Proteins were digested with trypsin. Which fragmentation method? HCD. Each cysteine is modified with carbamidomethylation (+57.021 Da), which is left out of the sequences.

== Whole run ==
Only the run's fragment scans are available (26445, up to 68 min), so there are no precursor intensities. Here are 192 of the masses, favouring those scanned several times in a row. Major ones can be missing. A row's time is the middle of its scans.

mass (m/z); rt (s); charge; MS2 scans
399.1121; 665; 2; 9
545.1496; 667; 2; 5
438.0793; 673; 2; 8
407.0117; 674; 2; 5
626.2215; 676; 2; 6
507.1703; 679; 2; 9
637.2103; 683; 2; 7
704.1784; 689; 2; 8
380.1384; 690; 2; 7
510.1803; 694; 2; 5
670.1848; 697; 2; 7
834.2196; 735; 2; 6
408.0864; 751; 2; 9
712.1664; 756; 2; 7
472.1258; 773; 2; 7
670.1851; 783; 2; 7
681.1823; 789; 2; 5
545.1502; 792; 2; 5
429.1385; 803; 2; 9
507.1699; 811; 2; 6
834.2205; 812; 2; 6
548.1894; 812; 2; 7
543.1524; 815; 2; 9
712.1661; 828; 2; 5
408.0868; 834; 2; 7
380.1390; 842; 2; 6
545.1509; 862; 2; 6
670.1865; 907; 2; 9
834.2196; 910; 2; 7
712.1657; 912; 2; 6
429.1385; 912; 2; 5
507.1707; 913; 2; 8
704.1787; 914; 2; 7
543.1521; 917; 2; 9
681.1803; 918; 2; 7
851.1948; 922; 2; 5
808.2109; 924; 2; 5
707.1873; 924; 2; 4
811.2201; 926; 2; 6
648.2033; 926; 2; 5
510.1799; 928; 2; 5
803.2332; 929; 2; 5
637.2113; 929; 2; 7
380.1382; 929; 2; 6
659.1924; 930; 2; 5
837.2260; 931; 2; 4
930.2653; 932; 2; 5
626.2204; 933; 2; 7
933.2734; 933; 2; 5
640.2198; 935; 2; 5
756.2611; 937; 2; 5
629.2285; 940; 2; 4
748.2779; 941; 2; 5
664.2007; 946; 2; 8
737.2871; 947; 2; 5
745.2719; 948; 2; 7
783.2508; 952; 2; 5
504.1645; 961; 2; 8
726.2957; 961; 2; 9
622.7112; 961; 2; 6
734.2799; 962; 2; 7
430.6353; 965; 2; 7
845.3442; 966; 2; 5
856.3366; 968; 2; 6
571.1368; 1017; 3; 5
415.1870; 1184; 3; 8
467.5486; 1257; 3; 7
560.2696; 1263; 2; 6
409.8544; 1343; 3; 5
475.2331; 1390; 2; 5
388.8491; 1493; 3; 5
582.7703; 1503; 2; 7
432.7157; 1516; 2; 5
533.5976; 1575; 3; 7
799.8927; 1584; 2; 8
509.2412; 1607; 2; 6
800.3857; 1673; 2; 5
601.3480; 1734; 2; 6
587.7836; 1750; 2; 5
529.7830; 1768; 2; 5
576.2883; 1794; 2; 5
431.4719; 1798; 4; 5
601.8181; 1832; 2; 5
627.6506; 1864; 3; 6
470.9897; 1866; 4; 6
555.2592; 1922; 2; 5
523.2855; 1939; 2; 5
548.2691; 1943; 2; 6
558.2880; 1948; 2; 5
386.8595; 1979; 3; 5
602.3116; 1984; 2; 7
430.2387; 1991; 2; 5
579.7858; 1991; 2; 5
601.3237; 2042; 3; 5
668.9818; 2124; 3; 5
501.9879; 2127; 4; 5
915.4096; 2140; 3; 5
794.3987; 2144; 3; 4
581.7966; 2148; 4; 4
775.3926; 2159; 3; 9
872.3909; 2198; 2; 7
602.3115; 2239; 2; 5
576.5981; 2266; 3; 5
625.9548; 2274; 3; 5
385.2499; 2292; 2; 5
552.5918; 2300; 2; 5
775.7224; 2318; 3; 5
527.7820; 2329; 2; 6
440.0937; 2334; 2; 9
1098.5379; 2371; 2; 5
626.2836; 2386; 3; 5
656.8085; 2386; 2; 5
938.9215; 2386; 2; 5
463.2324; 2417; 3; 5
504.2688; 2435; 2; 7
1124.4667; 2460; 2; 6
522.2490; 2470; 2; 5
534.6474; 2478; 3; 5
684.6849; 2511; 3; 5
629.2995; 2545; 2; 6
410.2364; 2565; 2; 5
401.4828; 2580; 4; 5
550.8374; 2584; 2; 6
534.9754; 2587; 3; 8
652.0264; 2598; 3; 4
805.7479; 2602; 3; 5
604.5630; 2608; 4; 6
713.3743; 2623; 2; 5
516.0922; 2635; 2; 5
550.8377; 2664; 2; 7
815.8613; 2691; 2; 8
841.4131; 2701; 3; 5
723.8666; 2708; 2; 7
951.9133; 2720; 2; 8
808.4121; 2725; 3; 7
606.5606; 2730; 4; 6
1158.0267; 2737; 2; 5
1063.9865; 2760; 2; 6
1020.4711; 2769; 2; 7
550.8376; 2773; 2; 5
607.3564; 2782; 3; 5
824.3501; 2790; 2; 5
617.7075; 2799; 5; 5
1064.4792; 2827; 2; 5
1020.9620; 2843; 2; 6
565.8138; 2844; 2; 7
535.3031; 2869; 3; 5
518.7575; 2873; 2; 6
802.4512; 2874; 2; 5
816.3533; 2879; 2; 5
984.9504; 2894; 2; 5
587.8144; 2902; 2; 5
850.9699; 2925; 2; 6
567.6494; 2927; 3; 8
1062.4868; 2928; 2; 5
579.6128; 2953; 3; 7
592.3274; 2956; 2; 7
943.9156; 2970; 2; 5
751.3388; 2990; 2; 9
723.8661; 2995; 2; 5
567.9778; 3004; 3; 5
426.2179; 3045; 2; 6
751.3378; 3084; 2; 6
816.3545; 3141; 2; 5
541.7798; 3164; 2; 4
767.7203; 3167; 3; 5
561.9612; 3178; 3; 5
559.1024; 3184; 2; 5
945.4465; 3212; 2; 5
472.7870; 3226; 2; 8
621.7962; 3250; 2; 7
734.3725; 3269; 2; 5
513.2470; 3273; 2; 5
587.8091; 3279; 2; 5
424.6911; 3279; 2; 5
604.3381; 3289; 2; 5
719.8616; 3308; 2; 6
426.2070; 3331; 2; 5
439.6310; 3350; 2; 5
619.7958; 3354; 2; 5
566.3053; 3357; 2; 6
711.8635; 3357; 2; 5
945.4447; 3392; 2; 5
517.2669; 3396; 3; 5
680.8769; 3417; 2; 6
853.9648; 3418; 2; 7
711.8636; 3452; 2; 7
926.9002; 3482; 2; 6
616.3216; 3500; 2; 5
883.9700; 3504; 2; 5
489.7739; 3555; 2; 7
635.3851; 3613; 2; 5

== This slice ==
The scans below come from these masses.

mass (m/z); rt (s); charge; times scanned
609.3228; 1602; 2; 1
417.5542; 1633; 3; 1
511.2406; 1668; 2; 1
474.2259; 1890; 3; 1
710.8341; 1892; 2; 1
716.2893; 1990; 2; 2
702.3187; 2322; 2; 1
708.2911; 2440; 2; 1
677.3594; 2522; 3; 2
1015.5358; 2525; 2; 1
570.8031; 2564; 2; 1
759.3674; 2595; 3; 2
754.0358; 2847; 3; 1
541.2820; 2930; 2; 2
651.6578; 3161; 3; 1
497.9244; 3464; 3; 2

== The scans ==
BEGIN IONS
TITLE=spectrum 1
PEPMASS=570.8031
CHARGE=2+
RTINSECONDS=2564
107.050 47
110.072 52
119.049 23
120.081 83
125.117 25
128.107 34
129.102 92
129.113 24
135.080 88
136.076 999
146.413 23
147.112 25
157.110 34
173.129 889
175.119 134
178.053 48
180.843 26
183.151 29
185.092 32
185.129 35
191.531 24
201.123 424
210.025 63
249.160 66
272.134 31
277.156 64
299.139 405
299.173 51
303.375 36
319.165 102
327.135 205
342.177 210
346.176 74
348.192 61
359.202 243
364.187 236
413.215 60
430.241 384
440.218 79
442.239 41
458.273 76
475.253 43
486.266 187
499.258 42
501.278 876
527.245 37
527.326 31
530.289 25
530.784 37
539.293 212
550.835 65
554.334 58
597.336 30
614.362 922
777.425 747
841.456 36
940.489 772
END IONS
Assignment: SIYYLAAPSR
Assignment confidence: 0.90
Matched peaks: 175.119 y1, 359.202 y3, 430.241 y4, 501.278 y5, 614.362 y6, 777.425 y7, 940.489 y8, 201.123 b2, 364.187 b3, 527.245 b4, 157.110 y1-H2O, 342.177 y3-NH3, 413.215 y4-NH3, 597.336 y6-NH3, 299.173 y6-NH3^2+, 346.176 b3-H2O, 173.129 a2, 499.258 a4, 185.092 internal PS, 185.129 internal LA, 249.160 internal IY-CO, 277.156 internal IY, 299.139 internal YY-CO, 327.135 internal YY, 348.192 internal YLA, 440.218 internal IYY, 129.113 R immonium, 136.076 Y immonium

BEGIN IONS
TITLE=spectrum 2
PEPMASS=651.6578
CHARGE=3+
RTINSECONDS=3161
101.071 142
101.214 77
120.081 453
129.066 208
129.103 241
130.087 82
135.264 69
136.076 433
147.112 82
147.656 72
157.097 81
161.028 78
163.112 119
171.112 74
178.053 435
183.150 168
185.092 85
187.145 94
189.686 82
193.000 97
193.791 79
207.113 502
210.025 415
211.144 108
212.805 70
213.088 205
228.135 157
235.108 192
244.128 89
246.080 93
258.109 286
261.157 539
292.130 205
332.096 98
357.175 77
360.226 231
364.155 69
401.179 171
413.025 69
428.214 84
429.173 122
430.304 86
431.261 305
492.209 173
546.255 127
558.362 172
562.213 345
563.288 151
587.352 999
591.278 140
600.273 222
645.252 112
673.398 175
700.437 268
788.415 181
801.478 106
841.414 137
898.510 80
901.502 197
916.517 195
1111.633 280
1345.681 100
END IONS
Assignment: AYGAEVPDSFDTLGVAVNK
Assignment confidence: 0.99
Matched peaks: 147.112 y1, 261.157 y2, 360.226 y3, 431.261 y4, 587.352 y6, 700.437 y7, 801.478 y8, 916.517 y9, 235.108 b2, 292.130 b3, 492.209 b5, 591.278 b6, 129.103 y1-H2O, 130.087 y1-NH3, 244.128 y2-NH3, 898.510 y9-H2O, 1345.681 y13-NH3, 207.113 a2, 101.071 internal GA-CO, 129.066 internal GA, 157.097 internal GV, 171.112 internal LG, 185.092 internal PD-CO, 213.088 internal PD, 228.135 internal GVA, 258.109 internal GAE, 357.175 internal GAEV, 562.213 internal PDSFD, 120.081 F immonium, 136.076 Y immonium

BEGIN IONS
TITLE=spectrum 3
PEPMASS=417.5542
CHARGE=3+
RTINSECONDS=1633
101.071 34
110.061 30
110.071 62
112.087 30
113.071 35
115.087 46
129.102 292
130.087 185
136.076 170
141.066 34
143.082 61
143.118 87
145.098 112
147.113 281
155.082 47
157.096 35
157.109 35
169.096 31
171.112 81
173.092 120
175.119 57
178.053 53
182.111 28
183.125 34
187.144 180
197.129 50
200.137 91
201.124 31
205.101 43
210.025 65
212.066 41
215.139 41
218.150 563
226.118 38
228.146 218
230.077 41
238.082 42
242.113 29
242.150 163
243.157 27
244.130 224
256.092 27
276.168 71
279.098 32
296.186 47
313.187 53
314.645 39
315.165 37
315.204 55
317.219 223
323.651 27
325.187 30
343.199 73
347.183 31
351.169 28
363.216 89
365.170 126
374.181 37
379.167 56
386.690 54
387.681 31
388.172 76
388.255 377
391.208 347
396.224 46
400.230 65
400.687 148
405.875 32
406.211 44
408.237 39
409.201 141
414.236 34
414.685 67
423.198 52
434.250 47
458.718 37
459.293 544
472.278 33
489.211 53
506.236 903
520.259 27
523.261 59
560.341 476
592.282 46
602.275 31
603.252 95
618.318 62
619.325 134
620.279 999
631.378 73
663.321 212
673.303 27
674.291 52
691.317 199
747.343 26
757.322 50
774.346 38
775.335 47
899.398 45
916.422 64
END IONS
Assignment: RAYDNATAAVAK
Assignment confidence: 0.99
Matched peaks: 147.113 y1, 218.150 y2, 317.219 y3, 388.255 y4, 459.293 y5, 560.341 y6, 631.378 y7, 228.146 b2, 391.208 b3, 506.236 b4, 620.279 b5, 691.317 b6, 129.102 y1-H2O, 130.087 y1-NH3, 201.124 y2-NH3, 374.181 b3-NH3, 489.211 b4-NH3, 603.252 b5-NH3, 673.303 b6-H2O, 674.291 b6-NH3, 775.335 b7-NH3, 387.681 b7-H2O^2+, 388.172 b7-NH3^2+, 423.198 b8-H2O^2+, 916.422 b9-H2O, 458.718 b9-H2O^2+, 363.216 a3, 592.282 a5, 663.321 a6, 115.087 internal AA-CO, 143.082 internal AA, 143.118 internal AV-CO, 145.098 internal AT-CO, 155.082 internal AT-H2O, 171.112 internal AV, 173.092 internal AT, 226.118 internal ATA-H2O, 230.077 internal DN, 242.150 internal AAV, 244.130 internal ATA, 279.098 internal YD, 313.187 internal AAVA, 315.165 internal ATAA, 343.199 internal TAAV, 112.087 R-NH3 immonium, 136.076 Y immonium

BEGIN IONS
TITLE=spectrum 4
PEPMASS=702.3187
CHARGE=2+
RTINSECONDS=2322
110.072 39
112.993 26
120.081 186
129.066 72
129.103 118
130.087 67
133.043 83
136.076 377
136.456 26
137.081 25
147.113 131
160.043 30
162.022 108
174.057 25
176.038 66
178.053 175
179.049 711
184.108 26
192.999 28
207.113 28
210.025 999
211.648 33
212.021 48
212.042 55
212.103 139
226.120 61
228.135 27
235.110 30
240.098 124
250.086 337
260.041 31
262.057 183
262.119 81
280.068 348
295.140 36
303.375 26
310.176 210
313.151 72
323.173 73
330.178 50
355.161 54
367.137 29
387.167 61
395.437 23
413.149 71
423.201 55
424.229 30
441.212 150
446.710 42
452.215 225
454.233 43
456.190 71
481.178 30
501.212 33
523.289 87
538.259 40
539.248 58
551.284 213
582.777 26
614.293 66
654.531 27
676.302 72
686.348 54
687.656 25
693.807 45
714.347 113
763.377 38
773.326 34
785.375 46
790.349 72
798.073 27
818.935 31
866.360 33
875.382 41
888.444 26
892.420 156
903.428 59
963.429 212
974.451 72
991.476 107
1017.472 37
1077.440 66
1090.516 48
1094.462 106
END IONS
Assignment: (pyro)-QQFNLNHNDYK
Assignment confidence: 0.99
Matched peaks: 147.113 y1, 310.176 y2, 539.248 y4, 676.302 y5, 790.349 y6, 903.428 y7, 452.215 y7^2+, 1017.472 y8, 582.777 y9^2+, 240.098 b2, 387.167 b3, 501.212 b4, 614.293 b5, 1094.462 b9, 129.103 y1-H2O, 130.087 y1-NH3, 773.326 y6-NH3, 1077.440 b9-NH3, 212.103 a2, 693.807 parent-NH3^2+, 367.137 internal HND, 481.178 internal NHND, 110.072 H immonium, 120.081 F immonium, 136.076 Y immonium, 137.081 Y immonium iso1

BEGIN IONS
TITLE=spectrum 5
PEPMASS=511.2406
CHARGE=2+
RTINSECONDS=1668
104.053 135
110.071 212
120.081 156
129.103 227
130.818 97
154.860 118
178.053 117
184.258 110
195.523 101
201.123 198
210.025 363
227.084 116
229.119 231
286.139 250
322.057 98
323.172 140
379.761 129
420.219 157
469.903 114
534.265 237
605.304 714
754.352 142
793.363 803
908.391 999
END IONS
Assignment: IDGMANSASR
Assignment confidence: 0.99
Matched peaks: 420.219 y4, 534.265 y5, 605.304 y6, 793.363 y8, 908.391 y9, 229.119 b2, 286.139 b3, 201.123 a2, 104.053 M immonium

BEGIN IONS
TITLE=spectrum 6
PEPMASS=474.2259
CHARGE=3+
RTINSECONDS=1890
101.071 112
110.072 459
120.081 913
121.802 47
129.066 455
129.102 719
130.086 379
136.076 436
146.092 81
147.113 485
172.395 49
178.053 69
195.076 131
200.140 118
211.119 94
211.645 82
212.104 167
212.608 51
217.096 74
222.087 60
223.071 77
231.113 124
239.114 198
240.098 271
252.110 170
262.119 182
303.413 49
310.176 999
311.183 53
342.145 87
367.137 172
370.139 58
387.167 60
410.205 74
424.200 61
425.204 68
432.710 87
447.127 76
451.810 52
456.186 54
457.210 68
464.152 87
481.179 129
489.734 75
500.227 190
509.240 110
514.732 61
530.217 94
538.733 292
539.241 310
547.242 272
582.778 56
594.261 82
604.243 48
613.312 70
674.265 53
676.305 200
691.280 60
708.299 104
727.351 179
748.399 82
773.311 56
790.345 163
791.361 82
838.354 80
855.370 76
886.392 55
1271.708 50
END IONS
Compared with scan 4, this peptide measures about 17.03 Da heavier. The peaks in common include that scan's y1, y2, y4, y5, y6 and y9^2+.
Assignment: QQFNLNHNDYK
Assignment confidence: 0.99
Matched peaks: 147.113 y1, 310.176 y2, 425.204 y3, 539.241 y4, 676.305 y5, 790.345 y6, 509.240 y8^2+, 582.778 y9^2+, 129.102 y1-H2O, 130.086 y1-NH3, 773.311 y6-NH3, 239.114 b2-H2O, 240.098 b2-NH3, 387.167 b3-NH3, 500.227 b4-H2O, 613.312 b5-H2O, 727.351 b6-H2O, 432.710 b7-H2O^2+, 489.734 b8-H2O^2+, 547.242 b9-H2O^2+, 101.071 a1, 252.110 internal NH, 262.119 internal FN, 367.137 internal HND, 481.179 internal NHND, 110.072 H immonium, 120.081 F immonium, 136.076 Y immonium

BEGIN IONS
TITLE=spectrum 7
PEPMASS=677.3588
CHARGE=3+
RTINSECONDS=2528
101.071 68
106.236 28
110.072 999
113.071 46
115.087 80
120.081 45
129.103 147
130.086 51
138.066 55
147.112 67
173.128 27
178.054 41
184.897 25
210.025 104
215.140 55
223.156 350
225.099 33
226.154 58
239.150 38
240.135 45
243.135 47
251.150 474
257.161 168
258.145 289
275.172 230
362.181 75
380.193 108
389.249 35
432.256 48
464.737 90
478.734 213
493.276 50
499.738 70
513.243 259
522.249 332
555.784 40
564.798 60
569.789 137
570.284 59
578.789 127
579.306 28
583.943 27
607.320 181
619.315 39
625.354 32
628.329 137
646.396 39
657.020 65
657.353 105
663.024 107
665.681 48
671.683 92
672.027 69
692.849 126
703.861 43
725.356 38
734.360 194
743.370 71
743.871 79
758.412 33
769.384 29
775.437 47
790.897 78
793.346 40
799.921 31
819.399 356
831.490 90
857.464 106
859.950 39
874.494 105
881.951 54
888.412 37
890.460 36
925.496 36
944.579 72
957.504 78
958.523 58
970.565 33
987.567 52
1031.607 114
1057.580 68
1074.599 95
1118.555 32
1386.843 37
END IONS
Assignment: HLEINPDHSIVETLR(cit)QK
Assignment confidence: 0.90
Matched peaks: 147.112 y1, 275.172 y2, 432.256 y3, 646.396 y5, 775.437 y6, 874.494 y7, 987.567 y8, 1074.599 y9, 890.460 y15^2+, 251.150 b2, 380.193 b3, 493.276 b4, 607.320 b5, 819.399 b7, 478.734 b8^2+, 522.249 b9^2+, 578.789 b10^2+, 628.329 b11^2+, 692.849 b12^2+, 743.370 b13^2+, 799.921 b14^2+, 129.103 y1-H2O, 130.086 y1-NH3, 257.161 y2-H2O, 258.145 y2-NH3, 758.412 y6-NH3, 857.464 y7-NH3, 970.565 y8-NH3, 1057.580 y9-NH3, 703.861 y12-NH3^2+, 881.951 y15-NH3^2+, 362.181 b3-H2O, 513.243 b9-H2O^2+, 569.789 b10-H2O^2+, 570.284 b10-NH3^2+, 619.315 b11-H2O^2+, 734.360 b13-H2O^2+, 790.897 b14-H2O^2+, 223.156 a2, 671.683 parent-NH3^3+, 215.140 internal TL, 225.099 internal HS, 243.135 internal LE, 101.071 Q immonium, 110.072 H immonium, 743.871 b13^2+ iso1

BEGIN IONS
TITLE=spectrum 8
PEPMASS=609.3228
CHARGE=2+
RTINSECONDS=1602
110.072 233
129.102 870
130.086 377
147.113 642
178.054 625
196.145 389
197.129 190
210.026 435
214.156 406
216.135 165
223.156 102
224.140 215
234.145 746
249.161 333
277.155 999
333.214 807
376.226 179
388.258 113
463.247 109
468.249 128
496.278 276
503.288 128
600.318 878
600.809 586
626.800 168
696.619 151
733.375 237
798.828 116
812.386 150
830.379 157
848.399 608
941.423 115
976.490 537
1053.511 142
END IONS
Assignment: QIKDTEDQIK
Assignment confidence: 0.98
Matched peaks: 147.113 y1, 388.258 y3, 503.288 y4, 733.375 y6, 848.399 y7, 976.490 y8, 830.379 b7, 129.102 y1-H2O, 130.086 y1-NH3, 224.140 b2-H2O, 468.249 b4-NH3, 812.386 b7-H2O, 941.423 b8-NH3, 1053.511 b9-H2O, 214.156 a2, 600.318 parent-H2O^2+, 600.809 parent-NH3^2+

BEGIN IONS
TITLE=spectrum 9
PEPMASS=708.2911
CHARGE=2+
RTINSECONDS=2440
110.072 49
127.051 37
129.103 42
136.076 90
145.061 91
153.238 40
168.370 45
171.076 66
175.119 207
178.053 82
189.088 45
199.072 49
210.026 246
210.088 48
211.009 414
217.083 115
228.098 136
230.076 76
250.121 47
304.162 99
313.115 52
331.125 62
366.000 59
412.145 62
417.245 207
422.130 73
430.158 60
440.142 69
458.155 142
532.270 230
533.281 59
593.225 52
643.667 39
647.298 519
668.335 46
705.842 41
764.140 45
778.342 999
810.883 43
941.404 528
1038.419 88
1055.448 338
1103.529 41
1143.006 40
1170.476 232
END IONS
Assignment: GSTDNYMDDIER
Assignment confidence: 0.99
Matched peaks: 175.119 y1, 304.162 y2, 417.245 y3, 532.270 y4, 647.298 y5, 778.342 y6, 941.404 y7, 1055.448 y8, 1170.476 y9, 145.061 b2, 1038.419 y8-NH3, 127.051 b2-H2O, 228.098 b3-H2O, 458.155 b5-NH3, 171.076 internal ST-H2O, 189.088 internal ST, 199.072 internal TD-H2O, 217.083 internal TD, 230.076 internal DN, 313.115 internal TDN-H2O, 331.125 internal TDN, 136.076 Y immonium

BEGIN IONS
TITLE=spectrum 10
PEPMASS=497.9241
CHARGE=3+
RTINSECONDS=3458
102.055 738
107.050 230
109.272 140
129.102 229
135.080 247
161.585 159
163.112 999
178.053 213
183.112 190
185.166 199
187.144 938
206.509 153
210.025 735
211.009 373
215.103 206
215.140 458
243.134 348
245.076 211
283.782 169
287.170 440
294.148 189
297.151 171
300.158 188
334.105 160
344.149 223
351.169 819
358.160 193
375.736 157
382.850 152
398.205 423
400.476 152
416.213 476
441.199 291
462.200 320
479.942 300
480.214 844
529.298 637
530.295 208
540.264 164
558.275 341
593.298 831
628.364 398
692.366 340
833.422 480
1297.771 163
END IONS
Assignment: TLVDELEVIEGM(ox)K
Assignment confidence: 0.99
Matched peaks: 294.148 y2, 351.169 y3, 480.214 y4, 593.298 y5, 297.151 y5^2+, 692.366 y6, 215.140 b2, 558.275 b5, 129.102 y1-H2O, 287.170 y3-CH4SO, 416.213 y4-CH4SO, 462.200 y4-H2O, 529.298 y5-CH4SO, 628.364 y6-CH4SO, 540.264 b5-H2O, 187.144 a2, 300.158 internal IEG, 334.105 internal EGM(ox), 358.160 internal DEL, 102.055 E immonium

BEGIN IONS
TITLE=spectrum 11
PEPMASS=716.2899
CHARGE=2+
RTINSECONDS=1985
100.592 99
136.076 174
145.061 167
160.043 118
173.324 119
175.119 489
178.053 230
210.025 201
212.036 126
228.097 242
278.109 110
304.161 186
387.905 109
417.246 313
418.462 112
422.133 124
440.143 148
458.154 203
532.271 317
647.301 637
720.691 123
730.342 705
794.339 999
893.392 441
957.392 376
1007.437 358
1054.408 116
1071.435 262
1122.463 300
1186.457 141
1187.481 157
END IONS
Relative to scan 9, this peptide measures about 16.00 Da heavier. Recurring here: scan 9's b2, y1, y2, y3, y4 and y5. Moved by the same mass: that scan's y6 to 794.339, y7 to 957.392, y8 to 1071.435, y9 to 1186.457.
Assignment: GSTDNYM(ox)DDIER
Assignment confidence: 0.99
Matched peaks: 175.119 y1, 304.161 y2, 417.246 y3, 532.271 y4, 647.301 y5, 794.339 y6, 957.392 y7, 1071.435 y8, 1186.457 y9, 145.061 b2, 893.392 y7-CH4SO, 1007.437 y8-CH4SO, 1054.408 y8-NH3, 1122.463 y9-CH4SO, 228.097 b3-H2O, 458.154 b5-NH3, 136.076 Y immonium

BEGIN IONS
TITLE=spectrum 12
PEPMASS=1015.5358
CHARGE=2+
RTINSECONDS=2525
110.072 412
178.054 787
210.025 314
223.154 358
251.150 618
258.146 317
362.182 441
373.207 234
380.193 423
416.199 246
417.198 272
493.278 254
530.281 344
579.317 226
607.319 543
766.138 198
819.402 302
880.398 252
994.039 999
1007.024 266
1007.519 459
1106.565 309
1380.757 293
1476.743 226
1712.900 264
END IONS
Same neutral mass as scan 7, at another charge and at about the same time. A modification may sit on another residue here, which would move the fragments between the two sites. The peaks in common include that scan's b2, b3, b4, b5 and b7.
Assignment: HLEINPDHSIVETLRQ(deam)K
Assignment confidence: 0.80
Matched peaks: 251.150 b2, 380.193 b3, 493.278 b4, 607.319 b5, 819.402 b7, 258.146 y2-H2O, 362.182 b3-H2O, 223.154 a2, 1007.024 parent-NH3^2+, 110.072 H immonium, 1007.519 parent-NH3^2+ iso1

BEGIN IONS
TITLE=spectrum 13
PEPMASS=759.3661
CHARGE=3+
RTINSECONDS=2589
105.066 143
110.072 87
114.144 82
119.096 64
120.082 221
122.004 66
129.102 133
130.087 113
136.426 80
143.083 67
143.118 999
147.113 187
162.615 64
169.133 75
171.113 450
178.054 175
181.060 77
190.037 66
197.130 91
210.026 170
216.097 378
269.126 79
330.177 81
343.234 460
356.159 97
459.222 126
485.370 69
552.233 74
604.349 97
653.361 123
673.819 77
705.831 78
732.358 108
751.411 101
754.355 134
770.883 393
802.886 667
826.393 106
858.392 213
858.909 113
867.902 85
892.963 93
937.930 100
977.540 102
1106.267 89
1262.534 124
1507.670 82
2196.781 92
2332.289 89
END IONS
Assignment: AVSQ(deam)REPPHNNM(ox)FFFNPVK
Assignment confidence: 0.75
Competing matches: AVSQREPPHNNM(ox)FFFNPVK via the M+1 peak (0.15)
Matched peaks, taking the likeliest candidate: 147.113 y1, 343.234 y3, 604.349 y5, 751.411 y6, 705.831 y11^2+, 754.355 y12^2+, 802.886 y13^2+, 171.113 b2, 129.102 y1-H2O, 130.087 y1-NH3, 770.883 y13-CH4SO^2+, 858.392 y14-H2O^2+, 858.909 y14-NH3^2+, 1507.670 b13-H2O, 143.118 a2, 169.133 internal PV-CO, 197.130 internal PV, 110.072 H immonium, 120.082 F immonium

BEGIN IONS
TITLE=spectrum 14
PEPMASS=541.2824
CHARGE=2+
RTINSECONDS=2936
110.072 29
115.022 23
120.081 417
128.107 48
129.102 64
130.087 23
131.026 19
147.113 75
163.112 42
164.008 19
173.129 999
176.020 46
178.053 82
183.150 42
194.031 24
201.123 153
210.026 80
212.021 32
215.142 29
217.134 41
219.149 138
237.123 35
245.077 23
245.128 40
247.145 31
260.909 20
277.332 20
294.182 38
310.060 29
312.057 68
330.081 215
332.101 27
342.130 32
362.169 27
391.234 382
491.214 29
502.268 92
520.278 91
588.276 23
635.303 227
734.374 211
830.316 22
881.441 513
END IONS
Assignment: SIFVDEPFK
Assignment confidence: 0.99
Matched peaks: 147.113 y1, 294.182 y2, 391.234 y3, 520.278 y4, 635.303 y5, 734.374 y6, 881.441 y7, 201.123 b2, 129.102 y1-H2O, 130.087 y1-NH3, 502.268 y4-H2O, 173.129 a2, 217.134 internal PF-CO, 219.149 internal FV-CO, 245.077 internal DE, 245.128 internal PF, 247.145 internal FV, 342.130 internal DEP, 362.169 internal FVD, 491.214 internal FVDE, 120.081 F immonium

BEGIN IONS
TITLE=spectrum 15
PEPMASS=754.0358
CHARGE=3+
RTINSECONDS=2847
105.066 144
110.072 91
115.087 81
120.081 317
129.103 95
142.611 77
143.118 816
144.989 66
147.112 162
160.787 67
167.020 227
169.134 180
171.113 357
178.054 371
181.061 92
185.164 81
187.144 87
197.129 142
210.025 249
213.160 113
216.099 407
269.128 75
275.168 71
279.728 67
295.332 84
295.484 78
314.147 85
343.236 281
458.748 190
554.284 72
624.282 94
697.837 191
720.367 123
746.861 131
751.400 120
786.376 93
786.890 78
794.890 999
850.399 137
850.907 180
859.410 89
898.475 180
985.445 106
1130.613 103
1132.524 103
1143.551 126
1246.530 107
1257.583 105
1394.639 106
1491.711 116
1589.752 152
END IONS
Assignment: AVSQ(deam)REPPHNNMFFFNPVK
Assignment confidence: 0.80
Competing matches: AVSQREPPHNNMFFFNPVK via the M+1 peak (0.05)
Matched peaks, taking the likeliest candidate: 147.112 y1, 343.236 y3, 751.400 y6, 898.475 y7, 1143.551 y9, 697.837 y11^2+, 1491.711 y12, 794.890 y13^2+, 859.410 y14^2+, 171.113 b2, 129.103 y1-H2O, 786.376 y13-NH3^2+, 850.399 y14-H2O^2+, 850.907 y14-NH3^2+, 143.118 a2, 169.134 internal PV-CO, 197.129 internal PV, 110.072 H immonium, 120.081 F immonium

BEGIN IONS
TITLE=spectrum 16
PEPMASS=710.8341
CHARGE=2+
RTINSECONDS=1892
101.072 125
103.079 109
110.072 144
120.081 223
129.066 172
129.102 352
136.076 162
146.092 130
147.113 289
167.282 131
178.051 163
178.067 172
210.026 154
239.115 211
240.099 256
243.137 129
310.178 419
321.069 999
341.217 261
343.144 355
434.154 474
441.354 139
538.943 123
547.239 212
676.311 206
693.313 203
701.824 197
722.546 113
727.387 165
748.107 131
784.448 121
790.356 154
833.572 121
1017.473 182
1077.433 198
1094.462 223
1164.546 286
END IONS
The same neutral mass as scan 6, at another charge and at about the same time. Shared peaks include scan 6's y1, y2, y5 and y6.
Assignment: QQFNLNHNDYK
Assignment confidence: 0.99
Matched peaks: 147.113 y1, 310.178 y2, 676.311 y5, 790.356 y6, 1017.473 y8, 1164.546 y9, 129.102 y1-H2O, 239.115 b2-H2O, 240.099 b2-NH3, 1094.462 b9-NH3, 547.239 b9-H2O^2+, 101.072 a1, 701.824 parent-H2O^2+, 110.072 H immonium, 120.081 F immonium, 136.076 Y immonium

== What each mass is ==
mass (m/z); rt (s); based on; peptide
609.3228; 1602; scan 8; QIKDTEDQIK
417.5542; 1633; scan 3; RAYDNATAAVAK
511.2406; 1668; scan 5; IDGMANSASR
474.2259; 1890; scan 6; QQFNLNHNDYK
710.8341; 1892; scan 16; QQFNLNHNDYK
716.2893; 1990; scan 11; GSTDNYM(ox)DDIER
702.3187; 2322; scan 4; (pyro)-QQFNLNHNDYK
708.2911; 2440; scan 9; GSTDNYMDDIER
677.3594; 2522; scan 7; HLEINPDHSIVETLR(cit)QK
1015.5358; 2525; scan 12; HLEINPDHSIVETLRQ(deam)K (uncertain)
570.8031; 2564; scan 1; SIYYLAAPSR
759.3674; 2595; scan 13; AVSQ(deam)REPPHNNM(ox)FFFNPVK (uncertain)
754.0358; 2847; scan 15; AVSQ(deam)REPPHNNMFFFNPVK (uncertain)
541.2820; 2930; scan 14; SIFVDEPFK
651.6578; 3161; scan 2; AYGAEVPDSFDTLGVAVNK
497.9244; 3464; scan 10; TLVDELEVIEGM(ox)K